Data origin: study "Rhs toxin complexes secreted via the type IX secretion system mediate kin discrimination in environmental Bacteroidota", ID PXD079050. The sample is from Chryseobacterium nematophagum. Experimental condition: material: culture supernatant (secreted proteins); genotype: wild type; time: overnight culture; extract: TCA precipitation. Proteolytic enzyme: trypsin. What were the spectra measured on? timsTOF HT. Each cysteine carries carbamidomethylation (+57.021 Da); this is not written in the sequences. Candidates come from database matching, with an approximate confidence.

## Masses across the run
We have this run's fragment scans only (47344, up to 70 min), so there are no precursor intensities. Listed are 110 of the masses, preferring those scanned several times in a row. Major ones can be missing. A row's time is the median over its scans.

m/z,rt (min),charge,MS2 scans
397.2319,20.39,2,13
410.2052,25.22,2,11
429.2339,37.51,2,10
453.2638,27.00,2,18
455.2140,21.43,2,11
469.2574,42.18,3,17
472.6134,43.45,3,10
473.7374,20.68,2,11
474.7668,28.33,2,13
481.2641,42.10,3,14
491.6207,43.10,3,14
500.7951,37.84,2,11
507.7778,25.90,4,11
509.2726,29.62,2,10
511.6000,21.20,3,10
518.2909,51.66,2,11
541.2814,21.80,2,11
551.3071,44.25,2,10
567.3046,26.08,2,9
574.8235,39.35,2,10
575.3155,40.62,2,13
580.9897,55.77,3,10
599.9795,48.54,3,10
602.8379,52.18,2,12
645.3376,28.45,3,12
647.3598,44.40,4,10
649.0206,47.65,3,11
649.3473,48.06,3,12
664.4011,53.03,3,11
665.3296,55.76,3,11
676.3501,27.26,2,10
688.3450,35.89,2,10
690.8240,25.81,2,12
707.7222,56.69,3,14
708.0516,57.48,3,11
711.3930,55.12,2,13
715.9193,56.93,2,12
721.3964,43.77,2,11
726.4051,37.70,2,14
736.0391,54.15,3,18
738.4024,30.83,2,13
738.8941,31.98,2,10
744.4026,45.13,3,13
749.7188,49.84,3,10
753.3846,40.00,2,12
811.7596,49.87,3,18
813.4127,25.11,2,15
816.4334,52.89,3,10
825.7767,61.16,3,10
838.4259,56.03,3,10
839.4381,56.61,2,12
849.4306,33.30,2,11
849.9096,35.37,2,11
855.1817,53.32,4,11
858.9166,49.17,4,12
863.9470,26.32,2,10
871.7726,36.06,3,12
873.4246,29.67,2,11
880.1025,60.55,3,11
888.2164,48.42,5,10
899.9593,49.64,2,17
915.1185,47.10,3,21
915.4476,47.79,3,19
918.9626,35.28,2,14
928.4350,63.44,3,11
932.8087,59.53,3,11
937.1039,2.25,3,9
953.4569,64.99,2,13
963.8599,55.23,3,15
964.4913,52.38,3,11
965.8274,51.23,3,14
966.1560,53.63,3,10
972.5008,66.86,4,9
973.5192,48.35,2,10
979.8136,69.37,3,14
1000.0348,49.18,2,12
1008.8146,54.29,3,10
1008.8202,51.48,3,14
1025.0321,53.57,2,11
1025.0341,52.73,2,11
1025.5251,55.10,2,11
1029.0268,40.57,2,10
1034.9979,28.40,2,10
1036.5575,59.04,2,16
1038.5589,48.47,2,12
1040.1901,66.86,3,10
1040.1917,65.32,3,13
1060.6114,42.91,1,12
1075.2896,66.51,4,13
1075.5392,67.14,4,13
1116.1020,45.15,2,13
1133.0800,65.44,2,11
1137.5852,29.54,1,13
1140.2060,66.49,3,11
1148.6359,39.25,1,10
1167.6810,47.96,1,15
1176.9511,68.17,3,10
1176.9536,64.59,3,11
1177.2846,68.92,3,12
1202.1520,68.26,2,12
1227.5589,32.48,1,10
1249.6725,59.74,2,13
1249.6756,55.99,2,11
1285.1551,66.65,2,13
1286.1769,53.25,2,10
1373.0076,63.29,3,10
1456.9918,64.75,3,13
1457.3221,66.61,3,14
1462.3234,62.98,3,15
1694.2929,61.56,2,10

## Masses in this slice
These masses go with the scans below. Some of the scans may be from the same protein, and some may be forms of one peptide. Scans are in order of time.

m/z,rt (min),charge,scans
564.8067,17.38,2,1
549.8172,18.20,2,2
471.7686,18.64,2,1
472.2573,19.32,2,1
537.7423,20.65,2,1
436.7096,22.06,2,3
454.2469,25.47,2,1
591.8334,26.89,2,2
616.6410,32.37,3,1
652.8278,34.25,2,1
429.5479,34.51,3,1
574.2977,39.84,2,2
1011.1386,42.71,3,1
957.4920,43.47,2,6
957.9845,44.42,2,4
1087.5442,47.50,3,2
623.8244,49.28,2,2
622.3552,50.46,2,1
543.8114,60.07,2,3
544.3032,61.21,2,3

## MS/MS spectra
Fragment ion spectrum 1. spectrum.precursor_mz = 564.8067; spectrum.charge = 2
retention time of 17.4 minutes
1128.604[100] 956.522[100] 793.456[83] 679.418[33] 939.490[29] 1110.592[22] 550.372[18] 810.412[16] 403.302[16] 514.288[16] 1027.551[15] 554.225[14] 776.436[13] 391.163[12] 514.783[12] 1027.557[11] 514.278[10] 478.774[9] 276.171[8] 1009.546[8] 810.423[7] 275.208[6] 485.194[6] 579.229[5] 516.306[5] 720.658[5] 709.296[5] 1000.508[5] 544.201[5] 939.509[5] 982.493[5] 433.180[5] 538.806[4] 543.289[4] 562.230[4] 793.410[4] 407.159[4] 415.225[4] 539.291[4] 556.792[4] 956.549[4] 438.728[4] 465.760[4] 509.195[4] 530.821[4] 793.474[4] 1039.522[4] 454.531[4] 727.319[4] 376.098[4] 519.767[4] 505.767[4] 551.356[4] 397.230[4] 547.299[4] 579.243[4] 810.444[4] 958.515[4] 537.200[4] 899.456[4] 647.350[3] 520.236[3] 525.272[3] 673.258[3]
Potential peptides: {"TAYNEFKKK": "confident"}
What each peak is:
| m/z | ion |
|---|---|
| 275.208 | y2 |
| 403.302 | y3 |
| 550.372 | y4 |
| 679.418 | y5 |
| 793.456 | y6 |
| 397.230 | y6++ |
| 956.522 | y7 |
| 1027.557 | y8 |
| 514.278 | y8++ |
| 579.243 | b5 |
| 982.493 | b8 |
| 776.436 | y6-NH3 |
| 939.490 | y7-NH3 |
| 1009.546 | y8-H2O |
| 505.767 | y8-NH3++ |
| 1128.604 | prec |
| 276.171 | FK internal |
| 391.163 | NEF internal |
| 407.159 | YNE internal |
| 554.225 | YNEF internal |
| 514.783 | y8++ 13C |

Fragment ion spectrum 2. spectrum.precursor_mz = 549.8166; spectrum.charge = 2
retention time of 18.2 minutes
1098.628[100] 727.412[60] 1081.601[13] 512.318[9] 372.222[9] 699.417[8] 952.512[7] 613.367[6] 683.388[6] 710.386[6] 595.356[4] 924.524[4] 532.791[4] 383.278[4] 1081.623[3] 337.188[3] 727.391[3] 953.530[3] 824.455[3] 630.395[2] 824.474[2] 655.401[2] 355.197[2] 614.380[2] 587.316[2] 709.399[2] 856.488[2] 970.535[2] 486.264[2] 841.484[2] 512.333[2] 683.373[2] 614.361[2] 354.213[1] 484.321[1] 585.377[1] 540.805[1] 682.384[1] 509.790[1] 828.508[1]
Potential peptides: {"RIIETNPQK": "confident"}
What each peak is:
| m/z | ion |
|---|---|
| 372.222 | y3 |
| 486.264 | y4 |
| 587.316 | y5 |
| 383.278 | b3 |
| 512.318 | b4 |
| 613.367 | b5 |
| 727.412 | b6 |
| 824.455 | b7 |
| 952.512 | b8 |
| 354.213 | y3-H2O |
| 355.197 | y3-NH3 |
| 924.524 | y8-H2O |
| 595.356 | b5-H2O |
| 709.399 | b6-H2O |
| 710.386 | b6-NH3 |
| 484.321 | a4 |
| 699.417 | a6 |
| 540.805 | prec-H2O++ |
| 1098.628 | prec |

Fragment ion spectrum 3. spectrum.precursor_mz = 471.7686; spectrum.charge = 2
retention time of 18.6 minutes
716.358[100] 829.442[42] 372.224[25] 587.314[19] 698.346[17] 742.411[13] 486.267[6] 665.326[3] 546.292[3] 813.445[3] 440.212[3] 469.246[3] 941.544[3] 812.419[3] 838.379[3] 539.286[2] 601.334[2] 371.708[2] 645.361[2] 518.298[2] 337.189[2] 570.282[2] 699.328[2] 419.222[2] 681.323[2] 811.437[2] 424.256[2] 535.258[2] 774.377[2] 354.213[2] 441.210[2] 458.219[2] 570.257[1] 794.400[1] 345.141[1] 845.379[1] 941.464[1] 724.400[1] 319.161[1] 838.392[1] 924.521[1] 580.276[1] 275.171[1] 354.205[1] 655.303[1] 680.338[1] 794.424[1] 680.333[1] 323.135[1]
Relative to scan 2, the neutral mass is about 156.10 Da lighter. Shared peaks include scan 2's y3, y4 and y5.
Potential peptides: {"IIETNPQK": "confident"}
What each peak is:
| m/z | ion |
|---|---|
| 275.171 | y2 |
| 372.224 | y3 |
| 486.267 | y4 |
| 587.314 | y5 |
| 716.358 | y6 |
| 829.442 | y7 |
| 354.213 | y3-H2O |
| 698.346 | y6-H2O |
| 699.328 | y6-NH3 |
| 811.437 | y7-H2O |
| 812.419 | y7-NH3 |
| 345.141 | ETN internal |
| 441.210 | TNPQ internal |

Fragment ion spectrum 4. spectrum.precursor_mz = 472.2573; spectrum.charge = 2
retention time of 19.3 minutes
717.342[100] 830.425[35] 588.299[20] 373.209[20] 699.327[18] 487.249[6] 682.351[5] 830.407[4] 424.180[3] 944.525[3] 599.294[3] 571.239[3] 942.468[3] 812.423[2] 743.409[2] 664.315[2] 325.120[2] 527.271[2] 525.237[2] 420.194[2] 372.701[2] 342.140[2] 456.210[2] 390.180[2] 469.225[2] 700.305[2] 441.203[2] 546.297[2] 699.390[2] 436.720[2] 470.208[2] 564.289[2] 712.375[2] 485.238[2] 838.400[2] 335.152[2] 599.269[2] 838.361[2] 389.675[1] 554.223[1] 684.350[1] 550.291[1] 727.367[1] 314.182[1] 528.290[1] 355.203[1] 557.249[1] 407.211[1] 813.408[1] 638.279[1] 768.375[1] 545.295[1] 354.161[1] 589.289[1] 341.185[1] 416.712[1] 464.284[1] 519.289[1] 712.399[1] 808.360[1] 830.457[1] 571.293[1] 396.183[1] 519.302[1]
Relative to scan 3, the neutral mass is about 0.98 Da heavier. Shifted by that mass: that scan's y3 to 373.209, y4 to 487.249, y5 to 588.299, y6 to 717.342, y7 to 830.425.
Potential peptides: {"IIETNPQ[Deamidated]K": "fairly confident"}
What each peak is:
| m/z | ion |
|---|---|
| 373.209 | y3 |
| 487.249 | y4 |
| 588.299 | y5 |
| 717.342 | y6 |
| 830.425 | y7 |
| 699.327 | y6-H2O |
| 812.423 | y7-H2O |

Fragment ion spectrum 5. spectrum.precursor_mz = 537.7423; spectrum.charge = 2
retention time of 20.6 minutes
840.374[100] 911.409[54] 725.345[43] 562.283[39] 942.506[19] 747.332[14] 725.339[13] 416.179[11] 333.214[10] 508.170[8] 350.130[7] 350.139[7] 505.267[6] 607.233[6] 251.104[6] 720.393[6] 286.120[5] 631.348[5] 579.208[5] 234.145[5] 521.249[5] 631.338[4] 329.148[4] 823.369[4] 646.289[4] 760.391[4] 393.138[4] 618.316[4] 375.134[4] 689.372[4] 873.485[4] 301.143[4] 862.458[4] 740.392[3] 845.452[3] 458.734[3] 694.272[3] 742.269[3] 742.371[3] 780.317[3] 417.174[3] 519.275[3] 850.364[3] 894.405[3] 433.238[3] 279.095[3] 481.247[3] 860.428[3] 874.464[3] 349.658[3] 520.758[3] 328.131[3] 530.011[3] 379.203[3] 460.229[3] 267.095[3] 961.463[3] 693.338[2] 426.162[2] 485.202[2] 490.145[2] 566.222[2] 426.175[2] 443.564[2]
Potential peptides: {"YADYGGDVSK": "confident"}
What each peak is:
| m/z | ion |
|---|---|
| 234.145 | y2 |
| 333.214 | y3 |
| 505.267 | y5 |
| 562.283 | y6 |
| 725.345 | y7 |
| 840.374 | y8 |
| 911.409 | y9 |
| 350.139 | b3 |
| 742.269 | b7 |
| 329.148 | GGDV internal |
| 393.138 | DYGG internal |

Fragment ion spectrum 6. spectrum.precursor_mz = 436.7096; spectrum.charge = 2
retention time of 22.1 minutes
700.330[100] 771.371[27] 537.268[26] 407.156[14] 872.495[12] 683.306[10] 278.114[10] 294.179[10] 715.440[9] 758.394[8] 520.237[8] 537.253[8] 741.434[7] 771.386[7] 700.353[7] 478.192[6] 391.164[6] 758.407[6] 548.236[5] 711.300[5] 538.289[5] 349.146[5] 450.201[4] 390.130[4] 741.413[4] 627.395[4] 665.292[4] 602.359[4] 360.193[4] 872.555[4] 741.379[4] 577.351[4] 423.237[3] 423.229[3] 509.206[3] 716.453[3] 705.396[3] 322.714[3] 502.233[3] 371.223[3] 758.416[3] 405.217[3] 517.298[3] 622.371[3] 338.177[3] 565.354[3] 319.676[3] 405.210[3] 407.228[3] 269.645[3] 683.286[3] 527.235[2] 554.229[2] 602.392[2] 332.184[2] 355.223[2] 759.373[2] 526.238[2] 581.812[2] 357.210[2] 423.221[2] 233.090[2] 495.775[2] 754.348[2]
Relative to scan 1, the neutral mass is about 256.19 Da lighter. Shifted by that mass: that scan's y4 to 294.179 (y2 here), y5 to 423.221 (y3 here), y6 to 537.268 (y4 here), y7 to 700.330 (y5 here), y8 to 771.371 (y6 here).
Potential peptides: {"TAYNEFK": "confident"}
What each peak is:
| m/z | ion |
|---|---|
| 294.179 | y2 |
| 423.221 | y3 |
| 537.268 | y4 |
| 700.330 | y5 |
| 771.371 | y6 |
| 450.201 | b4 |
| 405.210 | y3-H2O |
| 520.237 | y4-NH3 |
| 683.306 | y5-NH3 |
| 754.348 | y6-NH3 |
| 278.114 | YN internal |
| 391.164 | NEF internal |
| 407.156 | YNE internal |
| 478.192 | AYNE internal |
| 554.229 | YNEF internal |

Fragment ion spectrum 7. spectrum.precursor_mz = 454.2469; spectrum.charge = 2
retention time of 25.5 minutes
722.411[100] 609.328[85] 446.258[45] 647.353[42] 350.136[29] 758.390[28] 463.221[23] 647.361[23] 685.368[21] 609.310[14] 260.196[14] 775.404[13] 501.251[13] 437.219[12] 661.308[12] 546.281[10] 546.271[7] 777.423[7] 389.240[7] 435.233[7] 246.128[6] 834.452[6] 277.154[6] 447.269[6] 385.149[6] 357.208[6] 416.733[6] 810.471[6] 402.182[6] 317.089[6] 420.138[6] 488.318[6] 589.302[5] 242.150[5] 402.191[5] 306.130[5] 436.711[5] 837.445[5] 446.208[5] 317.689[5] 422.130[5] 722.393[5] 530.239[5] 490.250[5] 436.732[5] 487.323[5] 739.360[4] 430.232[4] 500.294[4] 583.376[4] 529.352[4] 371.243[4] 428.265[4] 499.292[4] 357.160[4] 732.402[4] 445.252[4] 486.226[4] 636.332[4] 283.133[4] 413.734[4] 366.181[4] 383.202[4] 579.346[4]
Potential peptides: {"GQIYGEIK": "confident"}
What each peak is:
| m/z | ion |
|---|---|
| 260.196 | y2 |
| 389.240 | y3 |
| 446.258 | y4 |
| 609.328 | y5 |
| 722.411 | y6 |
| 416.733 | y7-H2O++ |
| 501.251 | b5-H2O |
| 350.136 | YGE internal |
| 463.221 | IYGE internal |

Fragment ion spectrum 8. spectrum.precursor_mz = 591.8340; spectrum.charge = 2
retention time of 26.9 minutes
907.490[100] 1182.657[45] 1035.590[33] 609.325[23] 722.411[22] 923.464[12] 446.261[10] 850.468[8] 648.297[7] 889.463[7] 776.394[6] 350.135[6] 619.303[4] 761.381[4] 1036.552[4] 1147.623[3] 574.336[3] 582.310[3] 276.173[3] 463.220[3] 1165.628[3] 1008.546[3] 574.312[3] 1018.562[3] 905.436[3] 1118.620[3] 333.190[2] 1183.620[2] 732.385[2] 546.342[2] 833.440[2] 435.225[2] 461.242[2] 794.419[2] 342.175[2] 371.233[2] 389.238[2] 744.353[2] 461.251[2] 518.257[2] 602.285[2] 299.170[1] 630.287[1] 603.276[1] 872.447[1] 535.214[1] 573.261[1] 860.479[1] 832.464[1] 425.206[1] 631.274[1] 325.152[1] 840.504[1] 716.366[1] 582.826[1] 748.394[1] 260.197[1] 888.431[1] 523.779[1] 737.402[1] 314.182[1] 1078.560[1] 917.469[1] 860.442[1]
Relative to scan 7, the neutral mass is about 275.17 Da heavier. Recurring here: scan 7's y2, y3, y4, y5 and y6.
Potential peptides: {"FKGQIYGEIK": "confident"}
What each peak is:
| m/z | ion |
|---|---|
| 260.197 | y2 |
| 389.238 | y3 |
| 446.261 | y4 |
| 609.325 | y5 |
| 722.411 | y6 |
| 850.468 | y7 |
| 907.490 | y8 |
| 1035.590 | y9 |
| 276.173 | b2 |
| 333.190 | b3 |
| 461.251 | b4 |
| 574.336 | b5 |
| 737.402 | b6 |
| 794.419 | b7 |
| 923.464 | b8 |
| 1036.552 | b9 |
| 371.233 | y3-H2O |
| 832.464 | y7-H2O |
| 833.440 | y7-NH3 |
| 1018.562 | y9-NH3 |
| 546.342 | a5 |
| 1008.546 | a9 |
| 582.826 | prec-H2O++ |
| 1182.657 | prec |
| 299.170 | GQI internal |
| 314.182 | KGQ internal |
| 350.135 | YGE internal |
| 463.220 | IYGE internal |

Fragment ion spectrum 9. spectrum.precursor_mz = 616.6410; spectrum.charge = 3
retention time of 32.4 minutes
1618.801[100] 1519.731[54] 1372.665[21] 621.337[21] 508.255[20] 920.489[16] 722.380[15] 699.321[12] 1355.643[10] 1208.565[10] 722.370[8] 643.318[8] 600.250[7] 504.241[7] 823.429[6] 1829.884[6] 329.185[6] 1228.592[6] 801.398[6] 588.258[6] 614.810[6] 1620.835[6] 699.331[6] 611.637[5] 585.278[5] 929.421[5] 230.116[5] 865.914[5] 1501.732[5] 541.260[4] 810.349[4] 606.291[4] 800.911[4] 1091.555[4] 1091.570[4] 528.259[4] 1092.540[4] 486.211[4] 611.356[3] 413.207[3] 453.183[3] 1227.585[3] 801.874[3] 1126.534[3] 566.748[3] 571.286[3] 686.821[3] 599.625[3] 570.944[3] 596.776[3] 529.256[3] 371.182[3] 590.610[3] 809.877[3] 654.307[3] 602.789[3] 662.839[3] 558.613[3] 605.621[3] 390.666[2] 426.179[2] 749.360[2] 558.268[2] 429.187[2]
Potential peptides: {"TQVFSGHGNPTTIGFER": "confident"}
What each peak is:
| m/z | ion |
|---|---|
| 508.255 | y4 |
| 621.337 | y5 |
| 722.380 | y6 |
| 823.429 | y7 |
| 920.489 | y8 |
| 1091.555 | y10 |
| 1228.592 | y11 |
| 614.810 | y11++ |
| 643.318 | y12++ |
| 1372.665 | y13 |
| 686.821 | y13++ |
| 1519.731 | y14 |
| 1618.801 | y15 |
| 230.116 | b2 |
| 329.185 | b3 |
| 1126.534 | b11 |
| 1227.585 | b12 |
| 699.331 | b14++ |
| 606.291 | y11-NH3++ |
| 1355.643 | y13-NH3 |
| 1501.732 | y14-H2O |
| 800.911 | y15-H2O++ |
| 801.398 | y15-NH3++ |
| 504.241 | b10-H2O++ |
| 429.187 | FSGH internal |

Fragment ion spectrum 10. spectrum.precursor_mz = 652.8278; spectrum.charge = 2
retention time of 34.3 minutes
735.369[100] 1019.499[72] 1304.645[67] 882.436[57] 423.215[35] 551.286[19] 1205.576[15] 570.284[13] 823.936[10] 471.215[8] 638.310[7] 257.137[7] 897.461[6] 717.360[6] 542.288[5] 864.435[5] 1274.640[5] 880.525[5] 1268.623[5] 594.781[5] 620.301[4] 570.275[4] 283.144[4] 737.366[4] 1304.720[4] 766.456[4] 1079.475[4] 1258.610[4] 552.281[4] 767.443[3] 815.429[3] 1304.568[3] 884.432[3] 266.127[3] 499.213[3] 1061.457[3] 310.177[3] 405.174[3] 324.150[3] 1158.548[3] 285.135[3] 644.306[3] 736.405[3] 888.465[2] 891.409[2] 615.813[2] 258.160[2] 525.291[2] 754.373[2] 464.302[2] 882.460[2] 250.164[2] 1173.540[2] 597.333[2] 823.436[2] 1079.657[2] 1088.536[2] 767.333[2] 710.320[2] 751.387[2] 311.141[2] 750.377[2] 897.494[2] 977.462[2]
Potential peptides: {"VWHFPSPGSYK": "confident"}
What each peak is:
| m/z | ion |
|---|---|
| 310.177 | y2 |
| 551.286 | y5 |
| 638.310 | y6 |
| 735.369 | y7 |
| 882.436 | y8 |
| 1019.499 | y9 |
| 1205.576 | y10 |
| 423.215 | b3 |
| 570.284 | b4 |
| 754.373 | b6 |
| 1158.548 | b10 |
| 620.301 | y6-H2O |
| 717.360 | y7-H2O |
| 864.435 | y8-H2O |
| 594.781 | y10-NH3++ |
| 552.281 | b4-H2O |
| 977.462 | b9-H2O |
| 258.160 | a2 |
| 542.288 | a4 |
| 644.306 | prec-NH3++ |
| 1304.645 | prec |
| 285.135 | HF internal |
| 471.215 | WHF internal |

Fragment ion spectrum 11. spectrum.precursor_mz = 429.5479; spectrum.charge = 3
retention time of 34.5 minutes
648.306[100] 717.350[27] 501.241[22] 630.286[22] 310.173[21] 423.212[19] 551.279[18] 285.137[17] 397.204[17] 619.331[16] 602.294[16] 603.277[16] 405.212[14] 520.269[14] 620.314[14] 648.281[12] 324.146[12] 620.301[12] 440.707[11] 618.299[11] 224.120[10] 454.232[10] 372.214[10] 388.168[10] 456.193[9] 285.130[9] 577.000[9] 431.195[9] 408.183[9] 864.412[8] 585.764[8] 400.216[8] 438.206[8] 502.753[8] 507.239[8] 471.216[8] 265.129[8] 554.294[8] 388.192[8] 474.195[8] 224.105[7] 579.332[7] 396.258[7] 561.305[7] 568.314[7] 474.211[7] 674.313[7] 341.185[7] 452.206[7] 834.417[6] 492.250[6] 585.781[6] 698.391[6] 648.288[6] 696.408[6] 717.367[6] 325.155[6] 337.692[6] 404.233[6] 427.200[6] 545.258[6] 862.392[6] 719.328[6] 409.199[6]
Compared with scan 10, this peptide measures about 18.02 Da lighter. Recurring here: scan 10's b3, y2 and y5. Shifted by that mass: that scan's y6 to 620.301, y7 to 717.350, y8 to 864.412.
Potential peptides: {"VWHFPS[Dehydrated]PGSYK": "fairly confident"}
What each peak is:
| m/z | ion |
|---|---|
| 310.173 | y2 |
| 397.204 | y3 |
| 454.232 | y4 |
| 551.279 | y5 |
| 620.301 | y6 |
| 717.350 | y7 |
| 864.412 | y8 |
| 501.241 | y9++ |
| 423.212 | b3 |
| 602.294 | y6-H2O |
| 603.277 | y6-NH3 |
| 585.764 | y10-NH3++ |
| 408.183 | PS[Dehydrated]PGS internal |

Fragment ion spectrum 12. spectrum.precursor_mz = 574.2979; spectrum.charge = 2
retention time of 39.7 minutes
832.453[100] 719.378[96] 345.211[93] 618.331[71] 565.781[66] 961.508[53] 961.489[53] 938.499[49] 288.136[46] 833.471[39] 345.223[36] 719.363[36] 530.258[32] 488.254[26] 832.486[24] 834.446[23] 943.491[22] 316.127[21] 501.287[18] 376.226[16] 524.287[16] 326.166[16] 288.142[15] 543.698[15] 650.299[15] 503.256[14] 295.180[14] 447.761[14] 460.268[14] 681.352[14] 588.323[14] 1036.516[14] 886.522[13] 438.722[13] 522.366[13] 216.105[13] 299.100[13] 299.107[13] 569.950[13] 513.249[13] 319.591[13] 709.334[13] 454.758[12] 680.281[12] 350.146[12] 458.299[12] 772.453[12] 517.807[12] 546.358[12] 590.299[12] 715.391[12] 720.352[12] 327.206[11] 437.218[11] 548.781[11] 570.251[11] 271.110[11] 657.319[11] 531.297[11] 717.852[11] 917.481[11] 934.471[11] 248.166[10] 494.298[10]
Potential peptides: {"WELTCIPTK": "confident"}
What each peak is:
| m/z | ion |
|---|---|
| 345.211 | y3 |
| 458.299 | y4 |
| 618.331 | y5 |
| 719.378 | y6 |
| 832.453 | y7 |
| 961.508 | y8 |
| 316.127 | b2 |
| 530.258 | b4 |
| 327.206 | y3-H2O |
| 943.491 | y8-H2O |
| 288.136 | a2 |
| 565.781 | prec-NH3++ |
| 488.254 | LTCI internal |

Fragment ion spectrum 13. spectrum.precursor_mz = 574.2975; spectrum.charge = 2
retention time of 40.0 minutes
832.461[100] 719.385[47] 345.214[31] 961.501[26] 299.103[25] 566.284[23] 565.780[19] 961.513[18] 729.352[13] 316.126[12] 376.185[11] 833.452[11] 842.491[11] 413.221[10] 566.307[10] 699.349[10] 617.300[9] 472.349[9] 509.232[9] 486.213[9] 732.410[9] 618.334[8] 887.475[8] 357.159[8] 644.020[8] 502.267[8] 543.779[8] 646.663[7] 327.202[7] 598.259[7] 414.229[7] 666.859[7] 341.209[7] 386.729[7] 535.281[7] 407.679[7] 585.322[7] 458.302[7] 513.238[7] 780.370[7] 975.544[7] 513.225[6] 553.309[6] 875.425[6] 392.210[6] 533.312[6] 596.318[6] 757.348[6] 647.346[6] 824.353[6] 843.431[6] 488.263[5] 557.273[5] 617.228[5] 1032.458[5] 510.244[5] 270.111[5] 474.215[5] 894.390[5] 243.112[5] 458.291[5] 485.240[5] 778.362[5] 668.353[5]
The same precursor as scan 12 and at about the same time. The peaks in common include that scan's b2, y3, y4, y5, y6, y7 and y8.
Potential peptides: {"WELTCIPTK": "confident"}
What each peak is:
| m/z | ion |
|---|---|
| 345.214 | y3 |
| 458.302 | y4 |
| 618.334 | y5 |
| 719.385 | y6 |
| 832.461 | y7 |
| 961.501 | y8 |
| 316.126 | b2 |
| 327.202 | y3-H2O |
| 565.780 | prec-NH3++ |
| 566.284 | prec-NH3++ 13C |

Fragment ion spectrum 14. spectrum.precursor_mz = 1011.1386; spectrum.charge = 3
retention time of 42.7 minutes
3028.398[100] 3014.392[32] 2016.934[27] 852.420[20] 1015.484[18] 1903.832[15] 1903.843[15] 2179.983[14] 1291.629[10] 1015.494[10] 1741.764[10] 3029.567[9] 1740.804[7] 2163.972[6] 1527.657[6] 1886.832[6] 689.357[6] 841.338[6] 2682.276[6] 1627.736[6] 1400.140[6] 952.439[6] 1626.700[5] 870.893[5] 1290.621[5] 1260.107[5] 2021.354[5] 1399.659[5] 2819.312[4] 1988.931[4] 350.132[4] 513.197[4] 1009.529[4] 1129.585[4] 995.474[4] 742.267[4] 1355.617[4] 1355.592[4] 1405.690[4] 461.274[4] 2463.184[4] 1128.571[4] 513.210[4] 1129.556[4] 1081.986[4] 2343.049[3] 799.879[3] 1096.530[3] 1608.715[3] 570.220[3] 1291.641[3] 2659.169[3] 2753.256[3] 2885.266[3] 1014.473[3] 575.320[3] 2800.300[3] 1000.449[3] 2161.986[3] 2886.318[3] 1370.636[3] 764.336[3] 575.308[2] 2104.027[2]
Compared with scan 5, the neutral mass is about 1956.92 Da heavier. Recurring here: that scan's b3 and b7. Moved by the same mass: scan 5's y7 to 2682.276 (y24 here).
Potential peptides: {"YADYGGDVSKGEIDGVNYLYYNNSINK": "confident"}
What each peak is:
| m/z | ion |
|---|---|
| 461.274 | y4 |
| 575.320 | y5 |
| 689.357 | y6 |
| 852.420 | y7 |
| 1015.484 | y8 |
| 1128.571 | y9 |
| 1291.629 | y10 |
| 1405.690 | y11 |
| 2104.027 | y18 |
| 1260.107 | y23++ |
| 2682.276 | y24 |
| 350.132 | b3 |
| 513.197 | b4 |
| 570.220 | b5 |
| 742.267 | b7 |
| 841.338 | b8 |
| 1355.617 | b13 |
| 1527.657 | b15 |
| 764.336 | b15++ |
| 870.893 | b17++ |
| 1903.832 | b18 |
| 2016.934 | b19 |
| 2179.983 | b20 |
| 2343.049 | b21 |
| 2885.266 | b26 |
| 1608.715 | b16-H2O |
| 1886.832 | b18-NH3 |
| 1000.449 | b19-NH3++ |
| 2161.986 | b20-H2O |
| 1081.986 | b20-NH3++ |
| 2753.256 | b25-H2O |
| 1988.931 | a19 |

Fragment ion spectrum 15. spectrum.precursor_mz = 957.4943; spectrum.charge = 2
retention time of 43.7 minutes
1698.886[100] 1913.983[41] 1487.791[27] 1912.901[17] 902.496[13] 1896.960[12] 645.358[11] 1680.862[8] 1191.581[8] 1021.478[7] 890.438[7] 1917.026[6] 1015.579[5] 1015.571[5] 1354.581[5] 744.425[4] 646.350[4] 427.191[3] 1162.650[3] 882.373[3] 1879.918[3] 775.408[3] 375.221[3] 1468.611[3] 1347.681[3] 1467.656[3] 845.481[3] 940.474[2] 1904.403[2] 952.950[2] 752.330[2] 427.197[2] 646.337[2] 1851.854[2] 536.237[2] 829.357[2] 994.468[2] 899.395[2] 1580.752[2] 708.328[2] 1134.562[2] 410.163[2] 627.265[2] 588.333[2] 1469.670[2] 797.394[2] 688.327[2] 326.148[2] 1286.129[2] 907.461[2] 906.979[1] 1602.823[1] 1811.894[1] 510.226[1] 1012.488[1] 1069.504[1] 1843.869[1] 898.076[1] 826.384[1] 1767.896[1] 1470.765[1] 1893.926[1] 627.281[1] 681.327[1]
Potential peptides: {"TNPNPNNFLGTVGNVEVK": "confident"}
What each peak is:
| m/z | ion |
|---|---|
| 375.221 | y3 |
| 588.333 | y5 |
| 645.358 | y6 |
| 744.425 | y7 |
| 845.481 | y8 |
| 902.496 | y9 |
| 1015.579 | y10 |
| 1162.650 | y11 |
| 1487.791 | y14 |
| 1698.886 | y16 |
| 906.979 | y17++ |
| 427.191 | b4 |
| 752.330 | b7 |
| 899.395 | b8 |
| 1012.488 | b9 |
| 1069.504 | b10 |
| 1767.896 | b17 |
| 1470.765 | y14-NH3 |
| 1680.862 | y16-H2O |
| 410.163 | b4-NH3 |
| 882.373 | b8-NH3 |
| 994.468 | b9-H2O |
| 1913.983 | prec |
| 326.148 | NPN internal |

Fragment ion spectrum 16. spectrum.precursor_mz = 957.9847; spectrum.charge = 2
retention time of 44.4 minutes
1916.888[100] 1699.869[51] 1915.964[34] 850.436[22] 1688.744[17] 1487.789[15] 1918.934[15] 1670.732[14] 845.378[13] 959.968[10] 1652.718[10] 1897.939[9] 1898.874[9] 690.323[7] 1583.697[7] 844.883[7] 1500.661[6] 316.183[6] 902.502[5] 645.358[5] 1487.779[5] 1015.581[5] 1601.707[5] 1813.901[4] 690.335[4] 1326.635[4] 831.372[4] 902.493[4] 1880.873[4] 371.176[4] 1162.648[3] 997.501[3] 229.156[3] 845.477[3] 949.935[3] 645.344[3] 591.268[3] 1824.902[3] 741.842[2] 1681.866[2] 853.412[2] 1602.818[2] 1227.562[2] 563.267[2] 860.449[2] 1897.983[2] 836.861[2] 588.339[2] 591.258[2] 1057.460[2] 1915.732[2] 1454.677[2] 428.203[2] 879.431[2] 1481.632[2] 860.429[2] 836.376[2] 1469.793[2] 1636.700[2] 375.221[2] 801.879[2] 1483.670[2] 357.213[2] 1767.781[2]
Compared with scan 15, the neutral mass is about 0.98 Da heavier. Recurring here: scan 15's y3, y5, y6, y8, y9, y10, y11 and y14. Shifted by that mass: that scan's y16 to 1699.869.
Potential peptides: {"TNPN[Deamidated]PNNFLGTVGNVEVK": "confident"}
What each peak is:
| m/z | ion |
|---|---|
| 375.221 | y3 |
| 588.339 | y5 |
| 645.358 | y6 |
| 845.477 | y8 |
| 902.493 | y9 |
| 1015.581 | y10 |
| 1162.648 | y11 |
| 1487.789 | y14 |
| 1602.818 | y15 |
| 1699.869 | y16 |
| 850.436 | y16++ |
| 1813.901 | y17 |
| 229.156 | y2-NH3 |
| 357.213 | y3-H2O |
| 1469.793 | y14-H2O |
| 1681.866 | y16-H2O |

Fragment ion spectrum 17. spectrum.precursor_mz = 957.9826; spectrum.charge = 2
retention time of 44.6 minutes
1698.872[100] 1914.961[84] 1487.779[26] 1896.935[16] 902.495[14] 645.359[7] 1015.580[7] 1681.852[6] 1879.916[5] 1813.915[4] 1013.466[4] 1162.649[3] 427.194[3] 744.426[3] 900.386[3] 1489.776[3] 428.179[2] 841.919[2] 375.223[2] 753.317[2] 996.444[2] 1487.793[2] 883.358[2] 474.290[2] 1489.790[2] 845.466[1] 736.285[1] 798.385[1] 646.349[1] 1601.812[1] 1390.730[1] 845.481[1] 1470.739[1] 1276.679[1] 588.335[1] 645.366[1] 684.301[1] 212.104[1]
The same precursor as scan 16 and at about the same time. A modification may sit on another residue here, which would move the fragments between the two sites. Recurring here: that scan's y5, y6, y8, y9, y10, y11, y14 and y17.
Potential peptides: {"TN[Deamidated]PNPNNFLGTVGNVEVK": "fairly confident"}
What each peak is:
| m/z | ion |
|---|---|
| 375.223 | y3 |
| 474.290 | y4 |
| 588.335 | y5 |
| 645.359 | y6 |
| 744.426 | y7 |
| 845.466 | y8 |
| 902.495 | y9 |
| 1015.580 | y10 |
| 1162.649 | y11 |
| 1276.679 | y12 |
| 1390.730 | y13 |
| 1487.779 | y14 |
| 1601.812 | y15 |
| 1698.872 | y16 |
| 1813.915 | y17 |
| 428.179 | b4 |
| 753.317 | b7 |
| 900.386 | b8 |
| 1013.466 | b9 |
| 1470.739 | y14-NH3 |
| 1681.852 | y16-NH3 |
| 736.285 | b7-NH3 |
| 883.358 | b8-NH3 |
| 996.444 | b9-NH3 |
| 1914.961 | prec |
| 212.104 | PN internal |

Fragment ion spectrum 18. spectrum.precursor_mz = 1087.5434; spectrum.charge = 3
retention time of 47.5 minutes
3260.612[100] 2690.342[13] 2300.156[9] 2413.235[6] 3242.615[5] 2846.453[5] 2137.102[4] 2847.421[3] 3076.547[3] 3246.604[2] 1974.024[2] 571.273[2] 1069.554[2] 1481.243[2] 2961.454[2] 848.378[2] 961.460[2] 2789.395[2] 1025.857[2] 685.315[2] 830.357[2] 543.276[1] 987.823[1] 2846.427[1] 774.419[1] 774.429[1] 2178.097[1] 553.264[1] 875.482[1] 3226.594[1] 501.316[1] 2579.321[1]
Potential peptides: {"GEIDGVNYLYYNNSINKWELTCIPTKR": "fairly confident"}
What each peak is:
| m/z | ion |
|---|---|
| 501.316 | y4 |
| 774.429 | y6 |
| 875.482 | y7 |
| 1974.024 | y16 |
| 2137.102 | y17 |
| 2300.156 | y18 |
| 2413.235 | y19 |
| 2690.342 | y21 |
| 2789.395 | y22 |
| 2846.427 | y23 |
| 2961.454 | y24 |
| 1481.243 | y24++ |
| 987.823 | y24+++ |
| 571.273 | b6 |
| 685.315 | b7 |
| 848.378 | b8 |
| 961.460 | b9 |
| 553.264 | b6-H2O |
| 543.276 | a6 |
| 3260.612 | prec |
| 2847.421 | y23 13C |

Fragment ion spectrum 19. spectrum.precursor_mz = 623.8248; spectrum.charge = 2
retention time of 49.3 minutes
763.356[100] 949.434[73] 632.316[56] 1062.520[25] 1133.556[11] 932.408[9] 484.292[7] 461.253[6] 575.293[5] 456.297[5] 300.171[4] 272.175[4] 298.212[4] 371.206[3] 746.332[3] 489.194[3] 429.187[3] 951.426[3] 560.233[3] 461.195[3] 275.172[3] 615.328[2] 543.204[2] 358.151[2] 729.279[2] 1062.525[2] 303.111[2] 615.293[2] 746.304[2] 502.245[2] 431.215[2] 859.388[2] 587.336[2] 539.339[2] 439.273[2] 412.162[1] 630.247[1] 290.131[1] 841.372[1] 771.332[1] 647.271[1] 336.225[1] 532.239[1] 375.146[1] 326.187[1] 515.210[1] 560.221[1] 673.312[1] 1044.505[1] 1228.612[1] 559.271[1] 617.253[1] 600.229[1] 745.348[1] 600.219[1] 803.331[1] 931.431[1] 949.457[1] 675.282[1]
Potential peptides: {"LALWMGNWAGK": "confident"}
What each peak is:
| m/z | ion |
|---|---|
| 275.172 | y3 |
| 461.253 | y4 |
| 575.293 | y5 |
| 632.316 | y6 |
| 763.356 | y7 |
| 949.434 | y8 |
| 1062.520 | y9 |
| 1133.556 | y10 |
| 298.212 | b3 |
| 484.292 | b4 |
| 615.328 | b5 |
| 615.293 | y6-NH3 |
| 746.332 | y7-NH3 |
| 932.408 | y8-NH3 |
| 456.297 | a4 |
| 587.336 | a5 |
| 272.175 | LW-CO internal |
| 300.171 | LW internal |
| 303.111 | MGN internal |
| 358.151 | GNW internal |
| 371.206 | ALW internal |
| 375.146 | WMG internal |
| 429.187 | GNWA internal |
| 489.194 | WMGN internal |
| 502.245 | ALWM internal |

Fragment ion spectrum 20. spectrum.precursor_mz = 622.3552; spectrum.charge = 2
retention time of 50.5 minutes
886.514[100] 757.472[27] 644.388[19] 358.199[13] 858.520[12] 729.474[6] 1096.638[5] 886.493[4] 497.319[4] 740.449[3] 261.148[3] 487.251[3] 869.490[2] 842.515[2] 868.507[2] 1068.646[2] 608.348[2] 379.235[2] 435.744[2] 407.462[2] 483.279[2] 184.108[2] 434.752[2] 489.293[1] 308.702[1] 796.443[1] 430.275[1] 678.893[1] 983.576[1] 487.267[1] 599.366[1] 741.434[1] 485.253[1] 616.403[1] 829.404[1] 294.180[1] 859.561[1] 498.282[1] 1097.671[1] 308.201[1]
Potential peptides: {"RILNFLQ[Deamidated]PIE": "confident"}
What each peak is:
| m/z | ion |
|---|---|
| 261.148 | y2 |
| 358.199 | y3 |
| 497.319 | b4 |
| 644.388 | b5 |
| 757.472 | b6 |
| 379.235 | b6++ |
| 886.514 | b7 |
| 983.576 | b8 |
| 1096.638 | b9 |
| 740.449 | b6-NH3 |
| 868.507 | b7-H2O |
| 869.490 | b7-NH3 |
| 434.752 | b7-H2O++ |
| 483.279 | b8-H2O++ |
| 729.474 | a6 |
| 858.520 | a7 |

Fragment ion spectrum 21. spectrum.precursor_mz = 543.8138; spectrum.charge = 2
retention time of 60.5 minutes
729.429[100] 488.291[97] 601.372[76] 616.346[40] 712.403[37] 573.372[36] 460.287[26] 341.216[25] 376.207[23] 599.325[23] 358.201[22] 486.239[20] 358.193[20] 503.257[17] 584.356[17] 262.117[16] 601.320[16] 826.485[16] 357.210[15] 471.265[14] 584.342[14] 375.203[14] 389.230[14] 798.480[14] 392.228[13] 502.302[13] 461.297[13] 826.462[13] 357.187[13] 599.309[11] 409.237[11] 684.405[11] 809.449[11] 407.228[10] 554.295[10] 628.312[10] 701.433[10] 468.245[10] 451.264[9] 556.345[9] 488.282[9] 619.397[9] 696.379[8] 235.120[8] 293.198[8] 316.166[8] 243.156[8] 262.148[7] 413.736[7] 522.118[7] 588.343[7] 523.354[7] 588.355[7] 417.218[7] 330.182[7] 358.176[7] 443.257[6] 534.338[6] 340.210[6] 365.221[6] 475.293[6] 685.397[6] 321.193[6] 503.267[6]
Relative to scan 20, this peptide measures about 157.08 Da lighter. Shared peaks include that scan's y3. Moved by the same mass: that scan's b7 to 729.429 (b6 here), b8 to 826.485 (b7 here).
Potential peptides: {"ILNFLQPIE": "confident"}
What each peak is:
| m/z | ion |
|---|---|
| 358.201 | y3 |
| 341.216 | b3 |
| 488.291 | b4 |
| 601.372 | b5 |
| 729.429 | b6 |
| 826.485 | b7 |
| 468.245 | y4-H2O |
| 471.265 | b4-NH3 |
| 584.342 | b5-NH3 |
| 712.403 | b6-NH3 |
| 809.449 | b7-NH3 |
| 701.433 | a6 |
| 375.203 | LNF internal |

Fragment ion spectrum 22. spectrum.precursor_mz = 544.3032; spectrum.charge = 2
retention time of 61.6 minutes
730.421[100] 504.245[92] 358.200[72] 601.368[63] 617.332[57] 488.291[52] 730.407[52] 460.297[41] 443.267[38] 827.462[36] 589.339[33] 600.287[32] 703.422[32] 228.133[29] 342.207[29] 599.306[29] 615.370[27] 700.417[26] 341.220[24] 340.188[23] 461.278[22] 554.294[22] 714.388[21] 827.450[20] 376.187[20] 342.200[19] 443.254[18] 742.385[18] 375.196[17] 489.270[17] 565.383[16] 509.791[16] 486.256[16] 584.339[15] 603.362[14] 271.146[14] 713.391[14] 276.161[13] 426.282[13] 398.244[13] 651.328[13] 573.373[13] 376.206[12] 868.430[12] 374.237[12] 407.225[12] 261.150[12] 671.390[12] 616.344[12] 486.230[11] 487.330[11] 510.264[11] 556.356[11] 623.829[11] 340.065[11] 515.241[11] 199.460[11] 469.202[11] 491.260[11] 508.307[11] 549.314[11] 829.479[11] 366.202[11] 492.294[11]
Compared with scan 21, this peptide measures about 0.98 Da heavier. Recurring here: scan 21's b3, b4, b5 and y3. Moved by the same mass: that scan's b6 to 730.407, b7 to 827.462.
Potential peptides: {"ILNFLQ[Deamidated]PIE": "leaning", "ILN[Deamidated]FLQPIE": "doubtful"}
What each peak is for the first candidate:
| m/z | ion |
|---|---|
| 261.150 | y2 |
| 358.200 | y3 |
| 341.220 | b3 |
| 488.291 | b4 |
| 601.368 | b5 |
| 730.407 | b6 |
| 827.462 | b7 |
| 340.188 | y3-H2O |
| 584.339 | b5-NH3 |
| 713.391 | b6-NH3 |
| 460.297 | a4 |
| 504.245 | NFLQ[Deamidated] internal |

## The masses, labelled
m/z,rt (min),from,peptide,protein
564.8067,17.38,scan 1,TAYNEFKKK,Uncharacterized protein (A0A3M7L6F0)
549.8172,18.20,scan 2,RIIETNPQK,Uncharacterized protein (A0A3M7L6F0)
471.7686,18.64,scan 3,IIETNPQK,Uncharacterized protein (A0A3M7L6F0)
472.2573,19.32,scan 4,IIETNPQ[Deamidated]K,Uncharacterized protein (A0A3M7L6F0)
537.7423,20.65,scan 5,YADYGGDVSK,Uncharacterized protein (A0A3M7L6F0)
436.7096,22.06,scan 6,TAYNEFK,Uncharacterized protein (A0A3M7L6F0)
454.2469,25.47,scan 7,GQIYGEIK,Uncharacterized protein (A0A3M7L6F0)
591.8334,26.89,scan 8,FKGQIYGEIK,Uncharacterized protein (A0A3M7L6F0)
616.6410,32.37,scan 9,TQVFSGHGNPTTIGFER,MBL fold metallo-hydrolase (A0A3M7L7I0)
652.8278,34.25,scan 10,VWHFPSPGSYK,Uncharacterized protein (A0A3M7L6F0)
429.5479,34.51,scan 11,VWHFPS[Dehydrated]PGSYK,Uncharacterized protein (A0A3M7L6F0)
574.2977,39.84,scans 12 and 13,WELTCIPTK,Uncharacterized protein (A0A3M7L6F0)
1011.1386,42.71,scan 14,YADYGGDVSKGEIDGVNYLYYNNSINK,Uncharacterized protein (A0A3M7L6F0)
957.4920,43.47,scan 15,TNPNPNNFLGTVGNVEVK,Uncharacterized protein (A0A3M7L6F0)
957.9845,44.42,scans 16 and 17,TNPN[Deamidated]PNNFLGTVGNVEVK,Uncharacterized protein (A0A3M7L6F0)
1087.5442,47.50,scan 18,GEIDGVNYLYYNNSINKWELTCIPTKR,Uncharacterized protein (A0A3M7L6F0)
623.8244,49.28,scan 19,LALWMGNWAGK,Uncharacterized protein (A0A3M7L6F0)
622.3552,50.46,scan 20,RILNFLQ[Deamidated]PIE,Uncharacterized protein (A0A3M7L6F0)
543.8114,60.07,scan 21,ILNFLQPIE,Uncharacterized protein (A0A3M7L6F0)
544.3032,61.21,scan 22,ILNFLQ[Deamidated]PIE (site uncertain),Uncharacterized protein (A0A3M7L6F0)

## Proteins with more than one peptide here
- Scans 1, 2, 3, 4, 5, 6, 7, 8, 10, 11, 12, 13, 14, 15, 16, 17, 18, 19, 20, 21 and 22: 15 peptides of Uncharacterized protein (D1632_11755, A0A3M7L6F0). These scans cover residues 125-142, 176-261 and 269-278 of its 278 residues.